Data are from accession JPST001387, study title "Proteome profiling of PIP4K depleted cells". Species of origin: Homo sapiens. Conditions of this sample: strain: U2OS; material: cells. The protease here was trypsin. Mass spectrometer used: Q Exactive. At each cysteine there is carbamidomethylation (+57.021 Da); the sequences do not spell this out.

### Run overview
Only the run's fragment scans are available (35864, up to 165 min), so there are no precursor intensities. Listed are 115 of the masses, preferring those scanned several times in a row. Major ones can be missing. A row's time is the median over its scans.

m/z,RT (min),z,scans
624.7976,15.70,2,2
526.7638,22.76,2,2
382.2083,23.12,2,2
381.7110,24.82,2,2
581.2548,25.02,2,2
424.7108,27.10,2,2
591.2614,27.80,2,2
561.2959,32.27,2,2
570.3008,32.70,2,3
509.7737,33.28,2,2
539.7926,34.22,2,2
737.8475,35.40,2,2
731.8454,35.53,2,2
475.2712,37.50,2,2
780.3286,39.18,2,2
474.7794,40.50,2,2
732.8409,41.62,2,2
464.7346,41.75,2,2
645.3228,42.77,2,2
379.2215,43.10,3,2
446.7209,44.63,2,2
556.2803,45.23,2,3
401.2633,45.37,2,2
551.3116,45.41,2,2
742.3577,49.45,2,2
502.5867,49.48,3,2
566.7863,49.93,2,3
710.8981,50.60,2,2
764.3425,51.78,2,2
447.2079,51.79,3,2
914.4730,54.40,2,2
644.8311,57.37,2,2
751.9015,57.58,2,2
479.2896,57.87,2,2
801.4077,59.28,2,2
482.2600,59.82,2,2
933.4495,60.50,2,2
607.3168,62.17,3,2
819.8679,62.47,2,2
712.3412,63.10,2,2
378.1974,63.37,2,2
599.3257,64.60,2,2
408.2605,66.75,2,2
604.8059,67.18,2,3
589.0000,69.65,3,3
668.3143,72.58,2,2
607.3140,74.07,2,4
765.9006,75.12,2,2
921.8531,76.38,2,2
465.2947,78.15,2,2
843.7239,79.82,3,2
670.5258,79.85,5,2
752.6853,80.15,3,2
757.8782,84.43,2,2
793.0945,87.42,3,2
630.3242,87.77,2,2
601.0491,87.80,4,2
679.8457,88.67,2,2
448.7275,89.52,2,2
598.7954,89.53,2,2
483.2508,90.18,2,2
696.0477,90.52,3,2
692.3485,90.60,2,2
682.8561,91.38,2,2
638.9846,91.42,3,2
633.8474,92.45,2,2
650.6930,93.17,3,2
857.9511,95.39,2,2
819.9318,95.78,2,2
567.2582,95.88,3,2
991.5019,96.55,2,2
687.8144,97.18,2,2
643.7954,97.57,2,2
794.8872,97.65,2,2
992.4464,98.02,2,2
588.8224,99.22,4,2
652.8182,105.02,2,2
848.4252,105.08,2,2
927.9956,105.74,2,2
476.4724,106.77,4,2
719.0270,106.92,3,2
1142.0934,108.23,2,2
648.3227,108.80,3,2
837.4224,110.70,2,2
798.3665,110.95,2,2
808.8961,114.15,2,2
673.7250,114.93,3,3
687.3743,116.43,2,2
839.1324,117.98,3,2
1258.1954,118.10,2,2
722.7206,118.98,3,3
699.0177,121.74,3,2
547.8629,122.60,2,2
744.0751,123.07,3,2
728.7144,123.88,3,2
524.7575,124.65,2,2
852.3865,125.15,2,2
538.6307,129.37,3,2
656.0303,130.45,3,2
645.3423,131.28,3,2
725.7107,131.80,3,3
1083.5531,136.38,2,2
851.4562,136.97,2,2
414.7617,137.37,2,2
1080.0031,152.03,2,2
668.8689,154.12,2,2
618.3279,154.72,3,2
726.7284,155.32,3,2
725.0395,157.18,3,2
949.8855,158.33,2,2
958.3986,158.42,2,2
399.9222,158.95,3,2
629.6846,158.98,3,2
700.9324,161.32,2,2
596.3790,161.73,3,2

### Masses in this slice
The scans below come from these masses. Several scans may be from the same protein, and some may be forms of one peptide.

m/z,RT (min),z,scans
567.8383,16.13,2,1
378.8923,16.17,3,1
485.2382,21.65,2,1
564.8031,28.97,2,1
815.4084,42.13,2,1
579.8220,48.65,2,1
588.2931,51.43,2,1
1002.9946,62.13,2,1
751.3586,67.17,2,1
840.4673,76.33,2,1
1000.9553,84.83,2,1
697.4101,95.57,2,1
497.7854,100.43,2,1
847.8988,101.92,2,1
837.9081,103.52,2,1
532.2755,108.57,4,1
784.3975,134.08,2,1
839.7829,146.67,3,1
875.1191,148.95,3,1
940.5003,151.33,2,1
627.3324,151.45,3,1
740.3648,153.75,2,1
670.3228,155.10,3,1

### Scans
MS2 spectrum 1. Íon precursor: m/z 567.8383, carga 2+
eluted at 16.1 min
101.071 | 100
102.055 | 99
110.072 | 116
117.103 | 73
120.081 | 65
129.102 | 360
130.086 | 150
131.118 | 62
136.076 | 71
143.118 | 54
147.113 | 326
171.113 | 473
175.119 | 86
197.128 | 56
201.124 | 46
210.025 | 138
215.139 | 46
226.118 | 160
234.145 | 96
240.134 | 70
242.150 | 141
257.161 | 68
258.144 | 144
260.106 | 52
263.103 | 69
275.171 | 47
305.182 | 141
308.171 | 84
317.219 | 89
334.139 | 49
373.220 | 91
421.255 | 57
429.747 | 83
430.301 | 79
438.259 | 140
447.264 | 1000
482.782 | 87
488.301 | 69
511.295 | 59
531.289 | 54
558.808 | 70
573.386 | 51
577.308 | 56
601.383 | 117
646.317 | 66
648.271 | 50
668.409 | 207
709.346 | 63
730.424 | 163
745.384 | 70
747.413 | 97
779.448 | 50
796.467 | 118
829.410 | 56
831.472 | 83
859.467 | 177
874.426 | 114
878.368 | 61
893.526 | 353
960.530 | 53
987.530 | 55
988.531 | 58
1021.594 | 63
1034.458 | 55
Best hit: LGAPQTHLGLK
Match confidence: 90%
Source protein: EF-hand domain-containing protein D2 (EFHD2, Q96C19) (or a close relative)
Assignments: y8 2+ at 447.264, b2 at 171.113, y1-H2O at 129.102, y8 at 893.526, y1 at 147.113, y6 at 668.409, int(PQ) at 226.118, y1-NH3 at 130.086, b3 at 242.150, y8-H2O 2+ at 438.259, y7 at 796.467, imm(H) at 110.072, imm(Q) at 101.071, y3 at 317.219, y9 2+ at 482.782, int(HLG) at 308.171, y4 at 430.301, y10 2+ at 511.295, int(HLGL) at 421.255, int(PQTHL) at 577.308, a2 at 143.118, y7-NH3 at 779.448
Probably co-isolated: RAFLIEEQK/2 at m/z 567.32, with y2 at 275.171, b4 at 488.301, b5 at 601.383, b6 at 730.424, b7 at 859.467, b8 at 987.530

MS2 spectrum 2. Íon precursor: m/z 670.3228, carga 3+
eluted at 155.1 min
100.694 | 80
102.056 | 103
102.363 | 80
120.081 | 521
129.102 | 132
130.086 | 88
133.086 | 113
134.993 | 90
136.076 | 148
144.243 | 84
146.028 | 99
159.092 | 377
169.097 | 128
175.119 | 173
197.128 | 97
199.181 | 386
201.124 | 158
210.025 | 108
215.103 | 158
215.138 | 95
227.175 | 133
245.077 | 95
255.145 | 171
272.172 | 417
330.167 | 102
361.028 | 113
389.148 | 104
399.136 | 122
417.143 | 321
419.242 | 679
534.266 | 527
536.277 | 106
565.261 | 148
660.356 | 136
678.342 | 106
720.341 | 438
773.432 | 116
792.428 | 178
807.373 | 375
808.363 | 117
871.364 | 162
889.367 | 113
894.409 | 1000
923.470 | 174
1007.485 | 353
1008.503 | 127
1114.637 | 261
Best hit: VDLTDEESLLSSWDFPR
Match confidence: 99%
Source protein: Melanoma-associated antigen B2 (MAGEB2, O15479)
Assignments: y7 at 894.409, y3 at 419.242, y4 at 534.266, imm(F) at 120.081, y5 at 720.341, y2 at 272.172, int(LL-CO) at 199.181, imm(W) at 159.092, y6 at 807.373, y8 at 1007.485, y1 at 175.119, y2-NH3 at 255.145, b8-H2O at 871.364, int(SL) at 201.124, b2 at 215.103, int(LL) at 227.175, b8 at 889.367, int(SWD) at 389.148, imm(E) at 102.056, int(DLT) at 330.167, int(LT-H2O) at 197.128, int(LT) at 215.138, int(DE) at 245.077

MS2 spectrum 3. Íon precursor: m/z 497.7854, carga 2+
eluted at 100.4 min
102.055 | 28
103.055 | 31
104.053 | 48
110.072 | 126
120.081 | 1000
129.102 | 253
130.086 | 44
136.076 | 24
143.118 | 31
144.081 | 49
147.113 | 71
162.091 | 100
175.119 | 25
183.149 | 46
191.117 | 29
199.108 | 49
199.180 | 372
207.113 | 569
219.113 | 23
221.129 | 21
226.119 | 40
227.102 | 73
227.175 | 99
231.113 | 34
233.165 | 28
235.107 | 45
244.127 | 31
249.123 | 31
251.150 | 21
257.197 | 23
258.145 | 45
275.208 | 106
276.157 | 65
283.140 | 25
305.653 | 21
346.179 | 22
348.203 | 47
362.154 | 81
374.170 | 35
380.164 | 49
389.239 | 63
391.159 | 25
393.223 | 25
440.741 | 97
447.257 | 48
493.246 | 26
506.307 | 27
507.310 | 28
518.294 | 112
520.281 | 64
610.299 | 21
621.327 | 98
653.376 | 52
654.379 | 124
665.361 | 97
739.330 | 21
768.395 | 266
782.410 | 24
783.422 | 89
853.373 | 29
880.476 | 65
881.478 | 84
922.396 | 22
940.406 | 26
Best hit: LLFTMLEK
Match confidence: 99%
Source protein: Condensin complex subunit 1 (NCAPD2, Q15021)
Assignments: imm(F) at 120.081, a2 at 199.180, y6 at 768.395, y1-H2O at 129.102, b2 at 227.175, y5 at 621.327, y7 at 881.478, int(FTM-H2O) at 362.154, y1 at 147.113, y2 at 276.157, y4 at 520.281, y3 at 389.239, int(FTM) at 380.164, imm(M) at 104.053, y2-H2O at 258.145, y1-NH3 at 130.086, int(FT-H2O) at 231.113, int(FT) at 249.123, imm(E) at 102.055, int(LFTM) at 493.246, int(TML) at 346.179, int(FT-CO) at 221.129

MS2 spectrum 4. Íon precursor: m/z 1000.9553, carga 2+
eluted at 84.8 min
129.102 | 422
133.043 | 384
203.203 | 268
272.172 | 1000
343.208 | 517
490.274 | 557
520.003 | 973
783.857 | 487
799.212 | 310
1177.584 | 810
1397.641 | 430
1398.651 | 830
Best hit: LDCSQGYTEENTIFAPR
Match confidence: 90%
Source protein: Protein PBDC1 (PBDC1, Q9BVG4)
Assignments: y2 at 272.172, y10 at 1177.584, y4 at 490.274, y3 at 343.208, imm(C(cam)) at 133.043

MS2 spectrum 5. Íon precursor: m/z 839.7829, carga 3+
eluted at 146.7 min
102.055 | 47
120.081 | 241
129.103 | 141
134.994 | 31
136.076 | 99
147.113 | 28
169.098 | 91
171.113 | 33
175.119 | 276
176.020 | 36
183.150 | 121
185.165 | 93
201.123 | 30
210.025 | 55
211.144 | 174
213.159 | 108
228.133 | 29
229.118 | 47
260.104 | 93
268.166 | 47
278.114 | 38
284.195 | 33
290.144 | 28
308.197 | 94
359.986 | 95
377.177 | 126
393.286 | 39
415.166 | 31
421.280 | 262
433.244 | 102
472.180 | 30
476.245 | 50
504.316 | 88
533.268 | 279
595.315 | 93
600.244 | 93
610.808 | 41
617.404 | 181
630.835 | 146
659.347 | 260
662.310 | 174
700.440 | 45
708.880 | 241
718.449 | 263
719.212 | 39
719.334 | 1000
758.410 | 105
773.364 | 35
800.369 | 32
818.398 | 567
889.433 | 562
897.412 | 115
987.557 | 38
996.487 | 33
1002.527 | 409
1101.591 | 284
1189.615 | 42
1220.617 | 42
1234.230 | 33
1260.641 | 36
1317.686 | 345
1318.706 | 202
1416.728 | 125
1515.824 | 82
Best hit: LPPLPVTPGMEGAGVVIAVGEGVSDR
Match confidence: 98%
Source protein: Synaptic vesicle membrane protein VAT-1 homolog (VAT1, Q99536)
Assignments: y7 at 719.334, y8 at 818.398, y9 at 889.433, y10 at 1002.527, b14 at 1317.686, y11 at 1101.591, y5 at 533.268, y1 at 175.119, b7 at 718.449, b4 at 421.280, b6 at 617.404, y6 at 662.310, b2 at 211.144, y3 at 377.177, a2 at 183.150, int(VI) at 213.159, b3 at 308.197, int(VI-CO) at 185.165, int(PPLPV) at 504.316, b16 at 1515.824, y4 at 476.245, imm(E) at 102.055, b7-H2O at 700.440, b12 at 1189.615, a4 at 393.286, int(VIA) at 284.195, int(AV) at 171.113, int(PGME) at 415.166, int(VT) at 201.123, int(AGV) at 228.133, y2 at 290.144

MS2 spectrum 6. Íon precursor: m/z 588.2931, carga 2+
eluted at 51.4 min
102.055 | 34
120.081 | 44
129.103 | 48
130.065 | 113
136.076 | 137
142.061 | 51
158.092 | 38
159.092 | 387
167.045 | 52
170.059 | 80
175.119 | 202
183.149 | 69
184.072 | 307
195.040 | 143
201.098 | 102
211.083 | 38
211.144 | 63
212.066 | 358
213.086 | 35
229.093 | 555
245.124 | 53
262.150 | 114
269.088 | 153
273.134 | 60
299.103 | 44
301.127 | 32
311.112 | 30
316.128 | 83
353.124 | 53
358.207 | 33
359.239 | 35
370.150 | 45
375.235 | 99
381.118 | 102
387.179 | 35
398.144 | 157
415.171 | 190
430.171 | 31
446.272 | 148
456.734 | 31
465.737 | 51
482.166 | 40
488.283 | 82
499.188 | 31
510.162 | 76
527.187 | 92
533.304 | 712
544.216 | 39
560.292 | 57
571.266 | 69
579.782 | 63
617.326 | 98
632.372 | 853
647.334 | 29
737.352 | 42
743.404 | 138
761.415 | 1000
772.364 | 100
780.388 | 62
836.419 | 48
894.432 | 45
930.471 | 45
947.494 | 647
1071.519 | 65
Best hit: NNWEVSALSR
Match confidence: 99%
Source protein: DNA-dependent protein kinase catalytic subunit (PRKDC, P78527)
Assignments: y7 at 761.415, y6 at 632.372, y5 at 533.304, y8 at 947.494, b2 at 229.093, imm(W) at 159.092, b2-NH3 at 212.066, y1 at 175.119, b3 at 415.171, b3-NH3 at 398.144, y4 at 446.272, y7-H2O at 743.404, y2 at 262.150, a2 at 201.098, y3 at 375.235, b4-NH3 at 527.187, int(WE) at 316.128, p-NH3 2+ at 579.782, int(NW-CO) at 273.134, y2-NH3 at 245.124, y8-NH3 2+ at 465.737, y8-NH3 at 930.471, b4 at 544.216, y1-NH3 at 158.092, b2-H2O at 211.083, a3 at 387.179, imm(E) at 102.055, y3-NH3 at 358.207, int(NW) at 301.127, int(NWE) at 430.171

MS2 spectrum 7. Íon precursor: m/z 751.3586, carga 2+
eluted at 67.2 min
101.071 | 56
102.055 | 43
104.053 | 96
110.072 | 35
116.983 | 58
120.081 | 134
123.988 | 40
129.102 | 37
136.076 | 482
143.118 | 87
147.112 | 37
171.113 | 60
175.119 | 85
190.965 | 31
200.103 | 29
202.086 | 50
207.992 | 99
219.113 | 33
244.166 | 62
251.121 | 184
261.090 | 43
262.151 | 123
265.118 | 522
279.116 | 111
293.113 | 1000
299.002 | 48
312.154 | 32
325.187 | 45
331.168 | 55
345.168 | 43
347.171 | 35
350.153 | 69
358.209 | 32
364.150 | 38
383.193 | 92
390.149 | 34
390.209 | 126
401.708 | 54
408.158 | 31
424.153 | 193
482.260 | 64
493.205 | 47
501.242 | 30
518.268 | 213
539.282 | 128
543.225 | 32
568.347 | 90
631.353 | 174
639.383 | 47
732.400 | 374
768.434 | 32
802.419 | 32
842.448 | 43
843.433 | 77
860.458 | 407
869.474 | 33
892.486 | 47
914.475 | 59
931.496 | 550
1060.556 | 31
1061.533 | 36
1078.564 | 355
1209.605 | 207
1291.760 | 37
Best hit: YEMFAQTLQQSR
Match confidence: 99%
Source protein: Transitional endoplasmic reticulum ATPase (VCP, P55072)
Assignments: b2 at 293.113, y8 at 931.496, a2 at 265.118, imm(Y) at 136.076, y7 at 860.458, y6 at 732.400, y9 at 1078.564, y4 at 518.268, y10 at 1209.605, b3 at 424.153, int(MF-CO) at 251.121, y5 at 631.353, imm(F) at 120.081, y3 at 390.209, y2 at 262.151, int(MF) at 279.116, imm(M) at 104.053, y1 at 175.119, y7-NH3 at 843.433, int(MFA) at 350.153, y8-NH3 at 914.475, imm(Q) at 101.071, int(EM) at 261.090, y7-H2O at 842.448, imm(E) at 102.055, y9-NH3 at 1061.533, int(FAQ) at 347.171, int(EMF-H2O) at 390.149, int(FA) at 219.113, int(EMF) at 408.158, y9-H2O at 1060.556, y4-NH3 at 501.242, int(AQ) at 200.103

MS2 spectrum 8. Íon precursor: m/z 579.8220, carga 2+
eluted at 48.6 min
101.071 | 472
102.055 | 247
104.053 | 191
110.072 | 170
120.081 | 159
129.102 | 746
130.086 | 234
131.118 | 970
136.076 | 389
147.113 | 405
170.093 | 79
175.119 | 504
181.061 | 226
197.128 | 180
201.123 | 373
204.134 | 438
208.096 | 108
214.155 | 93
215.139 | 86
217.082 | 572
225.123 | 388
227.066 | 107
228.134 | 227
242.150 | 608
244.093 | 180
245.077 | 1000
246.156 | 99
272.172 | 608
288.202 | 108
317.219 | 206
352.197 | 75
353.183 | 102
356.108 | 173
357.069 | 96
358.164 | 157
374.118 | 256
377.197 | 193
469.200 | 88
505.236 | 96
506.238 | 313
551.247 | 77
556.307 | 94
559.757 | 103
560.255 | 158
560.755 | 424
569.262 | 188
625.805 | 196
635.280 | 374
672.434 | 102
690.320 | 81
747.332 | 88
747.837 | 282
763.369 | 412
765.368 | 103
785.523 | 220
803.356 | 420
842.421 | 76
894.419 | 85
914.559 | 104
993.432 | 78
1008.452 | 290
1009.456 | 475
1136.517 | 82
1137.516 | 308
Best hit: DEELNKLLGK
Match confidence: 99%
Source protein: Histone H2A type 1-D (H2AC7, P20671) (or a close relative)
Assignments: b2 at 245.077, y1-H2O at 129.102, a2 at 217.082, y2 at 204.134, y1 at 147.113, b3 at 374.118, imm(E) at 102.055, y1-NH3 at 130.086, y7 at 785.523, y3 at 317.219, b3-H2O at 356.108, b2-H2O at 227.066, y8 at 914.559, y6 at 672.434, b4-H2O at 469.200, b7 at 842.421

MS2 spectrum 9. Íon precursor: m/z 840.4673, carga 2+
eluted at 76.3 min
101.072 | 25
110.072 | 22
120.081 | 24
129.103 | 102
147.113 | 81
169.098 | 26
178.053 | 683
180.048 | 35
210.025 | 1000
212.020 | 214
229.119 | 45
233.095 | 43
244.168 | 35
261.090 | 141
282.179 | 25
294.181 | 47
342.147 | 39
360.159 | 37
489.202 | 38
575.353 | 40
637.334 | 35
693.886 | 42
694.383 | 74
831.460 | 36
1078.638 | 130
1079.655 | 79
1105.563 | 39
Best hit: EMVELPLRHPALFK
Match confidence: 99%
Source protein: Transitional endoplasmic reticulum ATPase (VCP, P55072)
Assignments: b2 at 261.090, y9 at 1078.638, y1-H2O at 129.103, y1 at 147.113, y2 at 294.181, a2 at 233.095, b12 2+ at 693.886, y5 at 575.353, b3-H2O at 342.147, b4 at 489.202, b3 at 360.159, p-H2O 2+ at 831.460, b11 2+ at 637.334, int(PAL) at 282.179, imm(F) at 120.081, imm(H) at 110.072

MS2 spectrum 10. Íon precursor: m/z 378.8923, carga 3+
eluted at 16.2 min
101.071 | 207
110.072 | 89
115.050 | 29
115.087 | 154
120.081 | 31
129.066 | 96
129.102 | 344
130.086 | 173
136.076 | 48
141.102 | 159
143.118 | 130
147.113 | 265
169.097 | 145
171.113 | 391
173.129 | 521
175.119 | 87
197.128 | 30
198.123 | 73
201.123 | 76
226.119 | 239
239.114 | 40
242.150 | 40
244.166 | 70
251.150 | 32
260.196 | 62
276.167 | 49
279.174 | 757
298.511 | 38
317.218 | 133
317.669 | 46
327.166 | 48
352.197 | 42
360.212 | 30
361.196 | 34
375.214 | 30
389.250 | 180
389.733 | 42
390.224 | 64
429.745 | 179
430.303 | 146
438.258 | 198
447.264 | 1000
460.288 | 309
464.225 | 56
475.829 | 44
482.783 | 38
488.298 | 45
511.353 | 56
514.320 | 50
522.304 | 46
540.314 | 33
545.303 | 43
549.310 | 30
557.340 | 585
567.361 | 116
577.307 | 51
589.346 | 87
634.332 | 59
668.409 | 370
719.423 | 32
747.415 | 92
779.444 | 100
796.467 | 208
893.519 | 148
The same neutral mass as scan 1, in a different charge state and at about the same time. The peaks in common include scan 1's y1, y3, y4, y6, y7, y8, y8 2+ and y9 2+.
Best hit: LGAPQTHLGLK
Match confidence: 99%
Source protein: EF-hand domain-containing protein D2 (EFHD2, Q96C19) (or a close relative)
Assignments: y8 2+ at 447.264, b2 at 171.113, y6 at 668.409, y1-H2O at 129.102, y1 at 147.113, int(PQ) at 226.119, y7 at 796.467, imm(Q) at 101.071, y8-H2O 2+ at 438.258, y1-NH3 at 130.086, int(AP-CO) at 141.102, y8 at 893.519, y4 at 430.303, int(AP) at 169.097, y3 at 317.218, a2 at 143.118, y5 at 567.361, y7-NH3 at 779.444, int(GA) at 129.066, imm(H) at 110.072, int(PQ-CO) at 198.123, y7-NH3 2+ at 390.224, y2 at 260.196, int(PQTHLG) at 634.332, int(PQTH) at 464.225, int(PQTHL) at 577.307, int(PQT) at 327.166, y7-H2O 2+ at 389.733, int(THL) at 352.197, int(TH) at 239.114, b3 at 242.150, y8 3+ at 298.511, y9 2+ at 482.783, int(HL) at 251.150

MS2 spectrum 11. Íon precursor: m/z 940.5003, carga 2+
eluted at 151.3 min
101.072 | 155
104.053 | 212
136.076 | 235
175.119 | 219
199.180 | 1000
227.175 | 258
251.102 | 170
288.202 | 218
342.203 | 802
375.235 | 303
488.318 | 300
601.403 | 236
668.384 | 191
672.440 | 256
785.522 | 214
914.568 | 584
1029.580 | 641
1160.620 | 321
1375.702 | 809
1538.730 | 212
Best hit: IIDYSQMDELALLSLR
Match confidence: 90%
Source protein: Protein RRP5 homolog (PDCD11, Q14690)
Assignments: a2 at 199.180, b3 at 342.203, y9 at 1029.580, y8 at 914.568, y10 at 1160.620, y3 at 375.235, y4 at 488.318, b2 at 227.175, y6 at 672.440, y5 at 601.403, imm(Y) at 136.076, y1 at 175.119, y2 at 288.202, y7 at 785.522, imm(M) at 104.053, int(YS) at 251.102, imm(Q) at 101.072

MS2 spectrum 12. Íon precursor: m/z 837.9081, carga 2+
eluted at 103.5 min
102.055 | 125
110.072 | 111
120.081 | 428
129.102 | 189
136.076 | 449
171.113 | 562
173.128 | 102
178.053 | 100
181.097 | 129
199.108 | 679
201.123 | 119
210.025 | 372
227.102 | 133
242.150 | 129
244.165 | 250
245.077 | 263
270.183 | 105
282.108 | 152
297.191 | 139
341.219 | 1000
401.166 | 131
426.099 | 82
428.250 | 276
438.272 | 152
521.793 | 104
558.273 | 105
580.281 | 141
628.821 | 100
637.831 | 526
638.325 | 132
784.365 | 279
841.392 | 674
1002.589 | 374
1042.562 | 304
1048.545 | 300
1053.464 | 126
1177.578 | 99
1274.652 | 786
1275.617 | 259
Best hit: DSPTPETFQMLSPPK
Match confidence: 90%
Source protein: Isoform 2 of Procollagen-lysine,2-oxoglutarate 5-dioxygenase 2 (PLOD2, O00469-2) (or a close relative)
Assignments: y3 at 341.219, y11 at 1274.652, y11 2+ at 637.831, imm(F) at 120.081, y9 at 1048.545, y4 at 428.250, y2 at 244.165, y1-H2O at 129.102, b3-H2O at 282.108, b4 at 401.166, imm(E) at 102.055, y11-H2O 2+ at 628.821, y10 at 1177.578

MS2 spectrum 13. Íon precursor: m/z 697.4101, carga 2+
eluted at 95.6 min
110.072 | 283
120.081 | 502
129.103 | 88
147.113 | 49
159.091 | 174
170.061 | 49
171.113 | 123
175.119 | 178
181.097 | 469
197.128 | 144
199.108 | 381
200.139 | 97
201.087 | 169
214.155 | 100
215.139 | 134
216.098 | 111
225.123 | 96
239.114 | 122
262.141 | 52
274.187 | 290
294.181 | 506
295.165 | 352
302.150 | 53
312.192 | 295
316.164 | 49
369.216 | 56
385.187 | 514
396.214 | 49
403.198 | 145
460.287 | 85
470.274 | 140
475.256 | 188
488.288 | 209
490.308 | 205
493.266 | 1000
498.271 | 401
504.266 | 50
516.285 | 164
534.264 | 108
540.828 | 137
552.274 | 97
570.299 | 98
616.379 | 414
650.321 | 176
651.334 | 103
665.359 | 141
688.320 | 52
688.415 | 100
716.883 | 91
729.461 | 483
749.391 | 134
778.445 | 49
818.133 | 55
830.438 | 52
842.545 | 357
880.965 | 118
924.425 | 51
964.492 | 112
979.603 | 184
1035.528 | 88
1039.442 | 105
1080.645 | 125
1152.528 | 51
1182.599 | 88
Best hit: EAITHLLGVALTR
Match confidence: 99%
Source protein: Condensin complex subunit 1 (NCAPD2, Q15021)
Assignments: y7 at 729.461, y6 at 616.379, y8 at 842.545, imm(H) at 110.072, y9 2+ at 490.308, y9 at 979.603, y1 at 175.119, b2 at 201.087, b6 at 665.359, y10 2+ at 540.828, y10 at 1080.645, b5-H2O at 534.264, p-H2O 2+ at 688.415, b5 at 552.274, y4 at 460.287, b7 at 778.445

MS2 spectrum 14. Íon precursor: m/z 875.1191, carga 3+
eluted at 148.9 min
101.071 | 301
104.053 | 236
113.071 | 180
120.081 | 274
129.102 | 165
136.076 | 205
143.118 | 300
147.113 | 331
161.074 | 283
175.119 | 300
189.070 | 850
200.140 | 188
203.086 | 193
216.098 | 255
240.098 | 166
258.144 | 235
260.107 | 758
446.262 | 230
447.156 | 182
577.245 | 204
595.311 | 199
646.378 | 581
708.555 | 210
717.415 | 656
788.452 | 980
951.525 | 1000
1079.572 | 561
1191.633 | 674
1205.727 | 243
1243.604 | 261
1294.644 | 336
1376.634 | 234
Best hit: GMAPYGPLAASSLLSQQYAASLGLEK
Match confidence: 90%
Source protein: a variant or close relative of Protein LSM14 homolog B (LSM14B, Q9BX40)
Assignments: y9 at 951.525, y8 at 788.452, b2 at 189.070, b3 at 260.107, y7 at 717.415, y6 at 646.378, y10 at 1079.572, y1 at 147.113, imm(Q) at 101.071, a2 at 161.074, int(SQ) at 216.098, imm(M) at 104.053, y2-H2O at 258.144, y4 at 446.262, imm(Y) at 136.076, b6 at 577.245, y11-H2O 2+ at 595.311, int(MA) at 203.086, y1-H2O at 129.102

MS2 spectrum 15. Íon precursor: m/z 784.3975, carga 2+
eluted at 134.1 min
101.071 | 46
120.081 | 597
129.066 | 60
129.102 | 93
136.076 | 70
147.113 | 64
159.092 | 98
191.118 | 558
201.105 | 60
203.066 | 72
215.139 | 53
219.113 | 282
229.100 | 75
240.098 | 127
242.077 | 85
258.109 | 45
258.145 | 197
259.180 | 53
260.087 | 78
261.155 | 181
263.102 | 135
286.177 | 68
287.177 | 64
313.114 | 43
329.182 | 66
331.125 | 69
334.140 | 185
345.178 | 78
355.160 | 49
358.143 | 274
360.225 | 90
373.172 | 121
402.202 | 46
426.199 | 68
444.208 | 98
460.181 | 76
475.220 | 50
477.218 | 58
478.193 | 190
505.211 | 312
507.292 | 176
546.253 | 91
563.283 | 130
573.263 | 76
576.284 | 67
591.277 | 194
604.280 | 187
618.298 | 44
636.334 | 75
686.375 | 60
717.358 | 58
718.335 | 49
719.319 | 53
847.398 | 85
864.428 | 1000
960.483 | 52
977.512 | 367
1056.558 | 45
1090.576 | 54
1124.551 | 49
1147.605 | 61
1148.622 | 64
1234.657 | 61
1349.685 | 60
Best hit: AFDSGIIPMEFVNK
Match confidence: 99%
Source protein: ATP-citrate synthase (ACLY, P53396)
Assignments: y7 at 864.428, imm(F) at 120.081, a2 at 191.118, y8 at 977.512, int(PMEF) at 505.211, b2 at 219.113, int(PME) at 358.143, int(SGI) at 258.145, b6 at 591.277, b5 at 478.193, int(PMEFV) at 604.280, b3 at 334.140, y2 at 261.155, y4 at 507.292, int(FD) at 263.102, a6 at 563.283, int(DSGI) at 373.172, y1-H2O at 129.102, y3 at 360.225, int(DSG-H2O) at 242.077, y7-NH3 at 847.398, int(DSG) at 260.087, b5-H2O at 460.181, b6-H2O at 573.263, int(PM) at 229.100, y5 at 636.334, int(DS) at 203.066, y1 at 147.113, y11 at 1234.657, int(PM-CO) at 201.105, y12 at 1349.685, y8-NH3 at 960.483

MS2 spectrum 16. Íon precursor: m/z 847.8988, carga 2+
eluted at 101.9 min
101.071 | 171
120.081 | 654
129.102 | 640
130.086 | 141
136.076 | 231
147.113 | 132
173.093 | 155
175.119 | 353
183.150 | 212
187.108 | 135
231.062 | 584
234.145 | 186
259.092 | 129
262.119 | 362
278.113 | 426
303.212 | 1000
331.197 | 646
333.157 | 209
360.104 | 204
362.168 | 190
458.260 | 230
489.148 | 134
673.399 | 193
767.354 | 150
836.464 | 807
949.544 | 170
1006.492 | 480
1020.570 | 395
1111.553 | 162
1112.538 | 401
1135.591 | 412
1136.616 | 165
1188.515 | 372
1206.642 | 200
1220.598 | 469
Best hit: DDEEADAIYAALDKR
Match confidence: 99%
Source protein: Pre-mRNA-processing factor 6 (PRPF6, O94906)
Assignments: y2 at 303.212, y7 at 836.464, b2 at 231.062, y10 at 1135.591, y9 at 1020.570, y1 at 175.119, imm(Y) at 136.076, b3 at 360.104, y11 at 1206.642, y6 at 673.399, y8 at 949.544, b4 at 489.148, int(EE) at 259.092

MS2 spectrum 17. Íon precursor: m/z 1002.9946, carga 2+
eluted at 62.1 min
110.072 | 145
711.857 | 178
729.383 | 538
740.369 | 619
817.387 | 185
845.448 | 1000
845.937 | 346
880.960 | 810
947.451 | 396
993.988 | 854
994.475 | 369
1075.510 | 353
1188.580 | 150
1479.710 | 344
Best hit: EDAPIGPHLQSMPSEQIR
Match confidence: 90%
Source protein: Eukaryotic translation initiation factor 3 subunit A (EIF3A, Q14152)
Assignments: y15 2+ at 845.448, p-H2O 2+ at 993.988, y16 2+ at 880.960, y13 2+ at 740.369, y6 at 729.383, y8 at 947.451, p-NH3 2+ at 994.475, y9 at 1075.510, y13 at 1479.710, b8 at 817.387, y12 2+ at 711.857, y10 at 1188.580, imm(H) at 110.072

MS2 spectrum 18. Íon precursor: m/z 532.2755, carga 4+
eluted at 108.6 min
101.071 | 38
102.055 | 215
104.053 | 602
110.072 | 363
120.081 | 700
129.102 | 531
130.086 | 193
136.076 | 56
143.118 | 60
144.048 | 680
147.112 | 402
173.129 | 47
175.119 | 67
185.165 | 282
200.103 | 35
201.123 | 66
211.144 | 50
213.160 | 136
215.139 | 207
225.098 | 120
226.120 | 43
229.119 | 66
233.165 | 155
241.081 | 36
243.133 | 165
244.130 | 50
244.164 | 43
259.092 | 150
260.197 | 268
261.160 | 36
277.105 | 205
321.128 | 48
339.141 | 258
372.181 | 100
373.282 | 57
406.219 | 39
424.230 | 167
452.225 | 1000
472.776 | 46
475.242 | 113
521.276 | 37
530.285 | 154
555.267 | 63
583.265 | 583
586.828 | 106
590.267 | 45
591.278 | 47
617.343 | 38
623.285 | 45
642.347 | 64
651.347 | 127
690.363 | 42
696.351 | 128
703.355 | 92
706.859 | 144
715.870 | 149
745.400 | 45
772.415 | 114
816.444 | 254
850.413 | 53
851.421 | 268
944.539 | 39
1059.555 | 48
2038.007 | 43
Best hit: HSNLMLEELDKAQEDILK
Match confidence: 99%
Source protein: Band 4.1-like protein 2 (EPB41L2, O43491)
Assignments: b4 at 452.225, imm(M) at 104.053, b5 at 583.265, y1-H2O at 129.102, y1 at 147.112, imm(H) at 110.072, y2 at 260.197, b3 at 339.141, y7 at 816.444, imm(E) at 102.055, int(LE-CO) at 215.139, y1-NH3 at 130.086, a4 at 424.230, int(LE) at 243.133, y9 2+ at 530.285, int(EE) at 259.092, y12 2+ at 715.870, y12-H2O 2+ at 706.859, b6 at 696.351, y11 2+ at 651.347, b2 at 225.098, y13 2+ at 772.415, y10 2+ at 586.828, int(LD-CO) at 201.123, int(LD) at 229.119, y11-H2O 2+ at 642.347, a5 at 555.267, y3 at 373.282, int(DK) at 244.130, y9 at 1059.555, b3-H2O at 321.128, y8 2+ at 472.776, y6 at 745.400, y8 at 944.539, imm(Q) at 101.071, y5 at 617.343, y9-H2O 2+ at 521.276, int(EE-H2O) at 241.081, int(AQ) at 200.103

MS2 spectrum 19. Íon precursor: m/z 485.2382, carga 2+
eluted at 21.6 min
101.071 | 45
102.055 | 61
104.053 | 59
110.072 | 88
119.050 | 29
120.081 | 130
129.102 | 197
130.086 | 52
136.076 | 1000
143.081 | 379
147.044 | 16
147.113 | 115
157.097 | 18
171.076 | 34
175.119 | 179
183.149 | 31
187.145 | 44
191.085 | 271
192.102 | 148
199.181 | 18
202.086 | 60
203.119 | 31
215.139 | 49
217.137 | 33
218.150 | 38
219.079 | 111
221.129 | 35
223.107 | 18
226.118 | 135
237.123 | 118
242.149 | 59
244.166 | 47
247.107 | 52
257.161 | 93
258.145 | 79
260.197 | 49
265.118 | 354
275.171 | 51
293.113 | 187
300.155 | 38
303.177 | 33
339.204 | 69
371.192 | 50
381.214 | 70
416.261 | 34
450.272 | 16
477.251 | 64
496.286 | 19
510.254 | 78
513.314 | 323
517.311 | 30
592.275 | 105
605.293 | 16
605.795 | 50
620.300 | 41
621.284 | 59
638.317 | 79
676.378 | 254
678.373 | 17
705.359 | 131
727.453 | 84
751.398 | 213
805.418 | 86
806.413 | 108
Best hit: YTIDAMQK
Match confidence: 99%
Source protein: Ubiquitin carboxyl-terminal hydrolase 36 (USP36, Q9P275)
Assignments: imm(Y) at 136.076, b2 at 265.118, y1-H2O at 129.102, y6 at 705.359, a2 at 237.123, y1 at 147.113, y7 at 806.413, y5 at 592.275, y2-H2O at 257.161, y2-NH3 at 258.145, y4 at 477.251, imm(M) at 104.053, y1-NH3 at 130.086, b2-H2O at 247.107, y2 at 275.171, imm(Q) at 101.071, int(IDA) at 300.155

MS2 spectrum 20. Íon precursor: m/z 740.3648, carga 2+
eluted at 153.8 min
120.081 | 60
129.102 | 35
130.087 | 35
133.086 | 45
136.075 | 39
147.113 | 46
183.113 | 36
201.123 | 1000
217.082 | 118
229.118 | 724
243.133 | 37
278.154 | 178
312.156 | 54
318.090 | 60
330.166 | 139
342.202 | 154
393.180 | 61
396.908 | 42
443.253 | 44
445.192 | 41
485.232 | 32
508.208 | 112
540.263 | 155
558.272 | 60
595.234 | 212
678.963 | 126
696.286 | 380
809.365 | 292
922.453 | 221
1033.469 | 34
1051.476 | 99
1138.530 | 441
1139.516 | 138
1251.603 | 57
Best hit: DIISELLTSDDMK
Match confidence: 99%
Source protein: FAST kinase domain-containing protein 2, mitochondrial (FASTKD2, Q9NYY8)
Assignments: a2 at 201.123, b2 at 229.118, y10 at 1138.530, y6 at 696.286, y7 at 809.365, y8 at 922.453, y5 at 595.234, y2 at 278.154, b5-H2O at 540.263, b3 at 342.202, int(ISE) at 330.166, int(SE) at 217.082, y4 at 508.208, y3 at 393.180, b5 at 558.272, int(SDD) at 318.090, y11 at 1251.603, int(ISE-H2O) at 312.156, y1 at 147.113, int(IISE) at 443.253, int(EL) at 243.133, y1-NH3 at 130.087, y1-H2O at 129.102, y9-H2O at 1033.469

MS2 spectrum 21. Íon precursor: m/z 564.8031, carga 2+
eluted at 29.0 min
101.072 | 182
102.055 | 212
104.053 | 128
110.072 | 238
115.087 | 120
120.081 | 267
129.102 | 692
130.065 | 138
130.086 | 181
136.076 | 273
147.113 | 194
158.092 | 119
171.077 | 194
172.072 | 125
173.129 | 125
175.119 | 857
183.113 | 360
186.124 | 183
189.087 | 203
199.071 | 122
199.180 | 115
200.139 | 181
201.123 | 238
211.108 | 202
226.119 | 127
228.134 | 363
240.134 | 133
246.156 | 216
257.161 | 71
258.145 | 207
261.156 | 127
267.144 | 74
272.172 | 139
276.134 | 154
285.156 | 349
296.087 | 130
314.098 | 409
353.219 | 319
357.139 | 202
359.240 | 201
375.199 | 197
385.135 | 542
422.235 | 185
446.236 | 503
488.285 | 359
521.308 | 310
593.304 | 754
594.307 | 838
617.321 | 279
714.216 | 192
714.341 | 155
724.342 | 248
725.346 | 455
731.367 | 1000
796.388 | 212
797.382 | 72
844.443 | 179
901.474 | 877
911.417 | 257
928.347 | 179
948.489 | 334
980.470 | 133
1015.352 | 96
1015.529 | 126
Best hit: LNGLNEEIAR
Match confidence: 99%
Source protein: Kinetochore protein NDC80 homolog (NDC80, O14777)
Assignments: y6 at 731.367, y8 at 901.474, y1 at 175.119, b2 at 228.134, y4 at 488.285, b3 at 285.156, y5 at 617.321, y2 at 246.156, imm(E) at 102.055, b2-NH3 at 211.108, y3 at 359.240, a2 at 200.139, y6-NH3 at 714.341, y1-NH3 at 158.092, b3-H2O at 267.144, a3 at 257.161
Probably co-isolated: ESDAMFAAER/2 at m/z 563.74, with y3 at 375.199, y4 at 446.236, y5 at 593.304, y6 at 724.342

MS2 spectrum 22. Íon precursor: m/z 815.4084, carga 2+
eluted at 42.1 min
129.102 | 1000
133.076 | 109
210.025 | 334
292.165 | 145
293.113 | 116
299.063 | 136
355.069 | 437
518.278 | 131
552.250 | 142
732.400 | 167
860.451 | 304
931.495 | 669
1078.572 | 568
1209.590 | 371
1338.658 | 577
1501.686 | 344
Against scan 7, this peptide measures about 128.10 Da heavier. The peaks in common include scan 7's y4, y6, y7, y8, y9 and y10. Shifted by that mass: that scan's b3 to 552.250 (b4 here).
Best hit: KYEMFAQTLQQSR
Match confidence: 99%
Source protein: Transitional endoplasmic reticulum ATPase (VCP, P55072)
Assignments: y8 at 931.495, y11 at 1338.658, y9 at 1078.572, y10 at 1209.590, y12 at 1501.686, y7 at 860.451, y6 at 732.400, b2 at 292.165, b4 at 552.250, y4 at 518.278, int(YE) at 293.113

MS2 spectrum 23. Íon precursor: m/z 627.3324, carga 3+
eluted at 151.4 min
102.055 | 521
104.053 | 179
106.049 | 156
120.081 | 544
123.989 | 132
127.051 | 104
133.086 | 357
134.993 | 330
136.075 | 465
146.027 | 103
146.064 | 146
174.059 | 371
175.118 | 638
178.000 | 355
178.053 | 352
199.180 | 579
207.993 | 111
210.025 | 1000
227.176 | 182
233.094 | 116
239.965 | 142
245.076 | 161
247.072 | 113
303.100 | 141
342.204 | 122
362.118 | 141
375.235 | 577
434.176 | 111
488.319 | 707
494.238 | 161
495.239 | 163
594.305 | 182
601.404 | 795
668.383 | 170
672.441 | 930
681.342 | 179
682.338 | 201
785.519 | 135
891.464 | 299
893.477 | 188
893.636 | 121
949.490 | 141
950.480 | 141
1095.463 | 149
The same neutral mass as scan 11, in a different charge state and at about the same time. Shared peaks include scan 11's b2, b3, y1, y3, y4, y5, y6 and y7.
Best hit: IIDYSQMDELALLSLR
Match confidence: 99%
Source protein: Protein RRP5 homolog (PDCD11, Q14690)
Assignments: y6 at 672.441, y5 at 601.404, y4 at 488.319, y1 at 175.118, a2 at 199.180, y3 at 375.235, imm(E) at 102.055, imm(Y) at 136.075, b2 at 227.176, imm(M) at 104.053, int(DE) at 245.076, b9 at 1095.463, y7 at 785.519, b3 at 342.204

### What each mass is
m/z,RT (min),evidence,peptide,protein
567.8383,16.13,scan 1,LGAPQTHLGLK,EFHD2 (or a close relative)
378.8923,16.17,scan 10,LGAPQTHLGLK,EFHD2 (or a close relative)
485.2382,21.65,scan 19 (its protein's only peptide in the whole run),YTIDAMQK,USP36 (rests on one peptide)
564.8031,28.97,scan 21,LNGLNEEIAR,NDC80
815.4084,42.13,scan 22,KYEMFAQTLQQSR,VCP
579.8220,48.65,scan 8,DEELNKLLGK,H2AC7 (or a close relative)
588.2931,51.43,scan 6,NNWEVSALSR,PRKDC
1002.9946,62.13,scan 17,EDAPIGPHLQSMPSEQIR,EIF3A
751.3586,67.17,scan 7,YEMFAQTLQQSR,VCP
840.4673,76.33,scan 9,EMVELPLRHPALFK,VCP
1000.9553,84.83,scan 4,LDCSQGYTEENTIFAPR,PBDC1
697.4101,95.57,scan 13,EAITHLLGVALTR,NCAPD2
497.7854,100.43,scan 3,LLFTMLEK,NCAPD2
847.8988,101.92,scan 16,DDEEADAIYAALDKR,PRPF6
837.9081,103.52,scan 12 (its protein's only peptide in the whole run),DSPTPETFQMLSPPK,PLOD2 (or a close relative) (rests on one peptide)
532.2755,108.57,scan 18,HSNLMLEELDKAQEDILK,EPB41L2
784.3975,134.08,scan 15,AFDSGIIPMEFVNK,ACLY
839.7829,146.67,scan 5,LPPLPVTPGMEGAGVVIAVGEGVSDR,VAT1
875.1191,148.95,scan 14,GMAPYGPLAASSLLSQQYAASLGLEK,a variant or close relative of LSM14B
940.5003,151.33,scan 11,IIDYSQMDELALLSLR,PDCD11
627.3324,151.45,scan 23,IIDYSQMDELALLSLR,PDCD11
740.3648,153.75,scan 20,DIISELLTSDDMK,FASTKD2
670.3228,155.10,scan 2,VDLTDEESLLSSWDFPR,MAGEB2

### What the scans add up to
- Scans 3 and 13: 2 peptides of Condensin complex subunit 1 (NCAPD2, Q15021). These scans cover residues 221-233 and 1058-1065 of its 1401 residues.
- Scans 7, 9 and 22: 3 peptides of Transitional endoplasmic reticulum ATPase (VCP, P55072). These scans cover residues 218-231 and 754-766 of its 806 residues.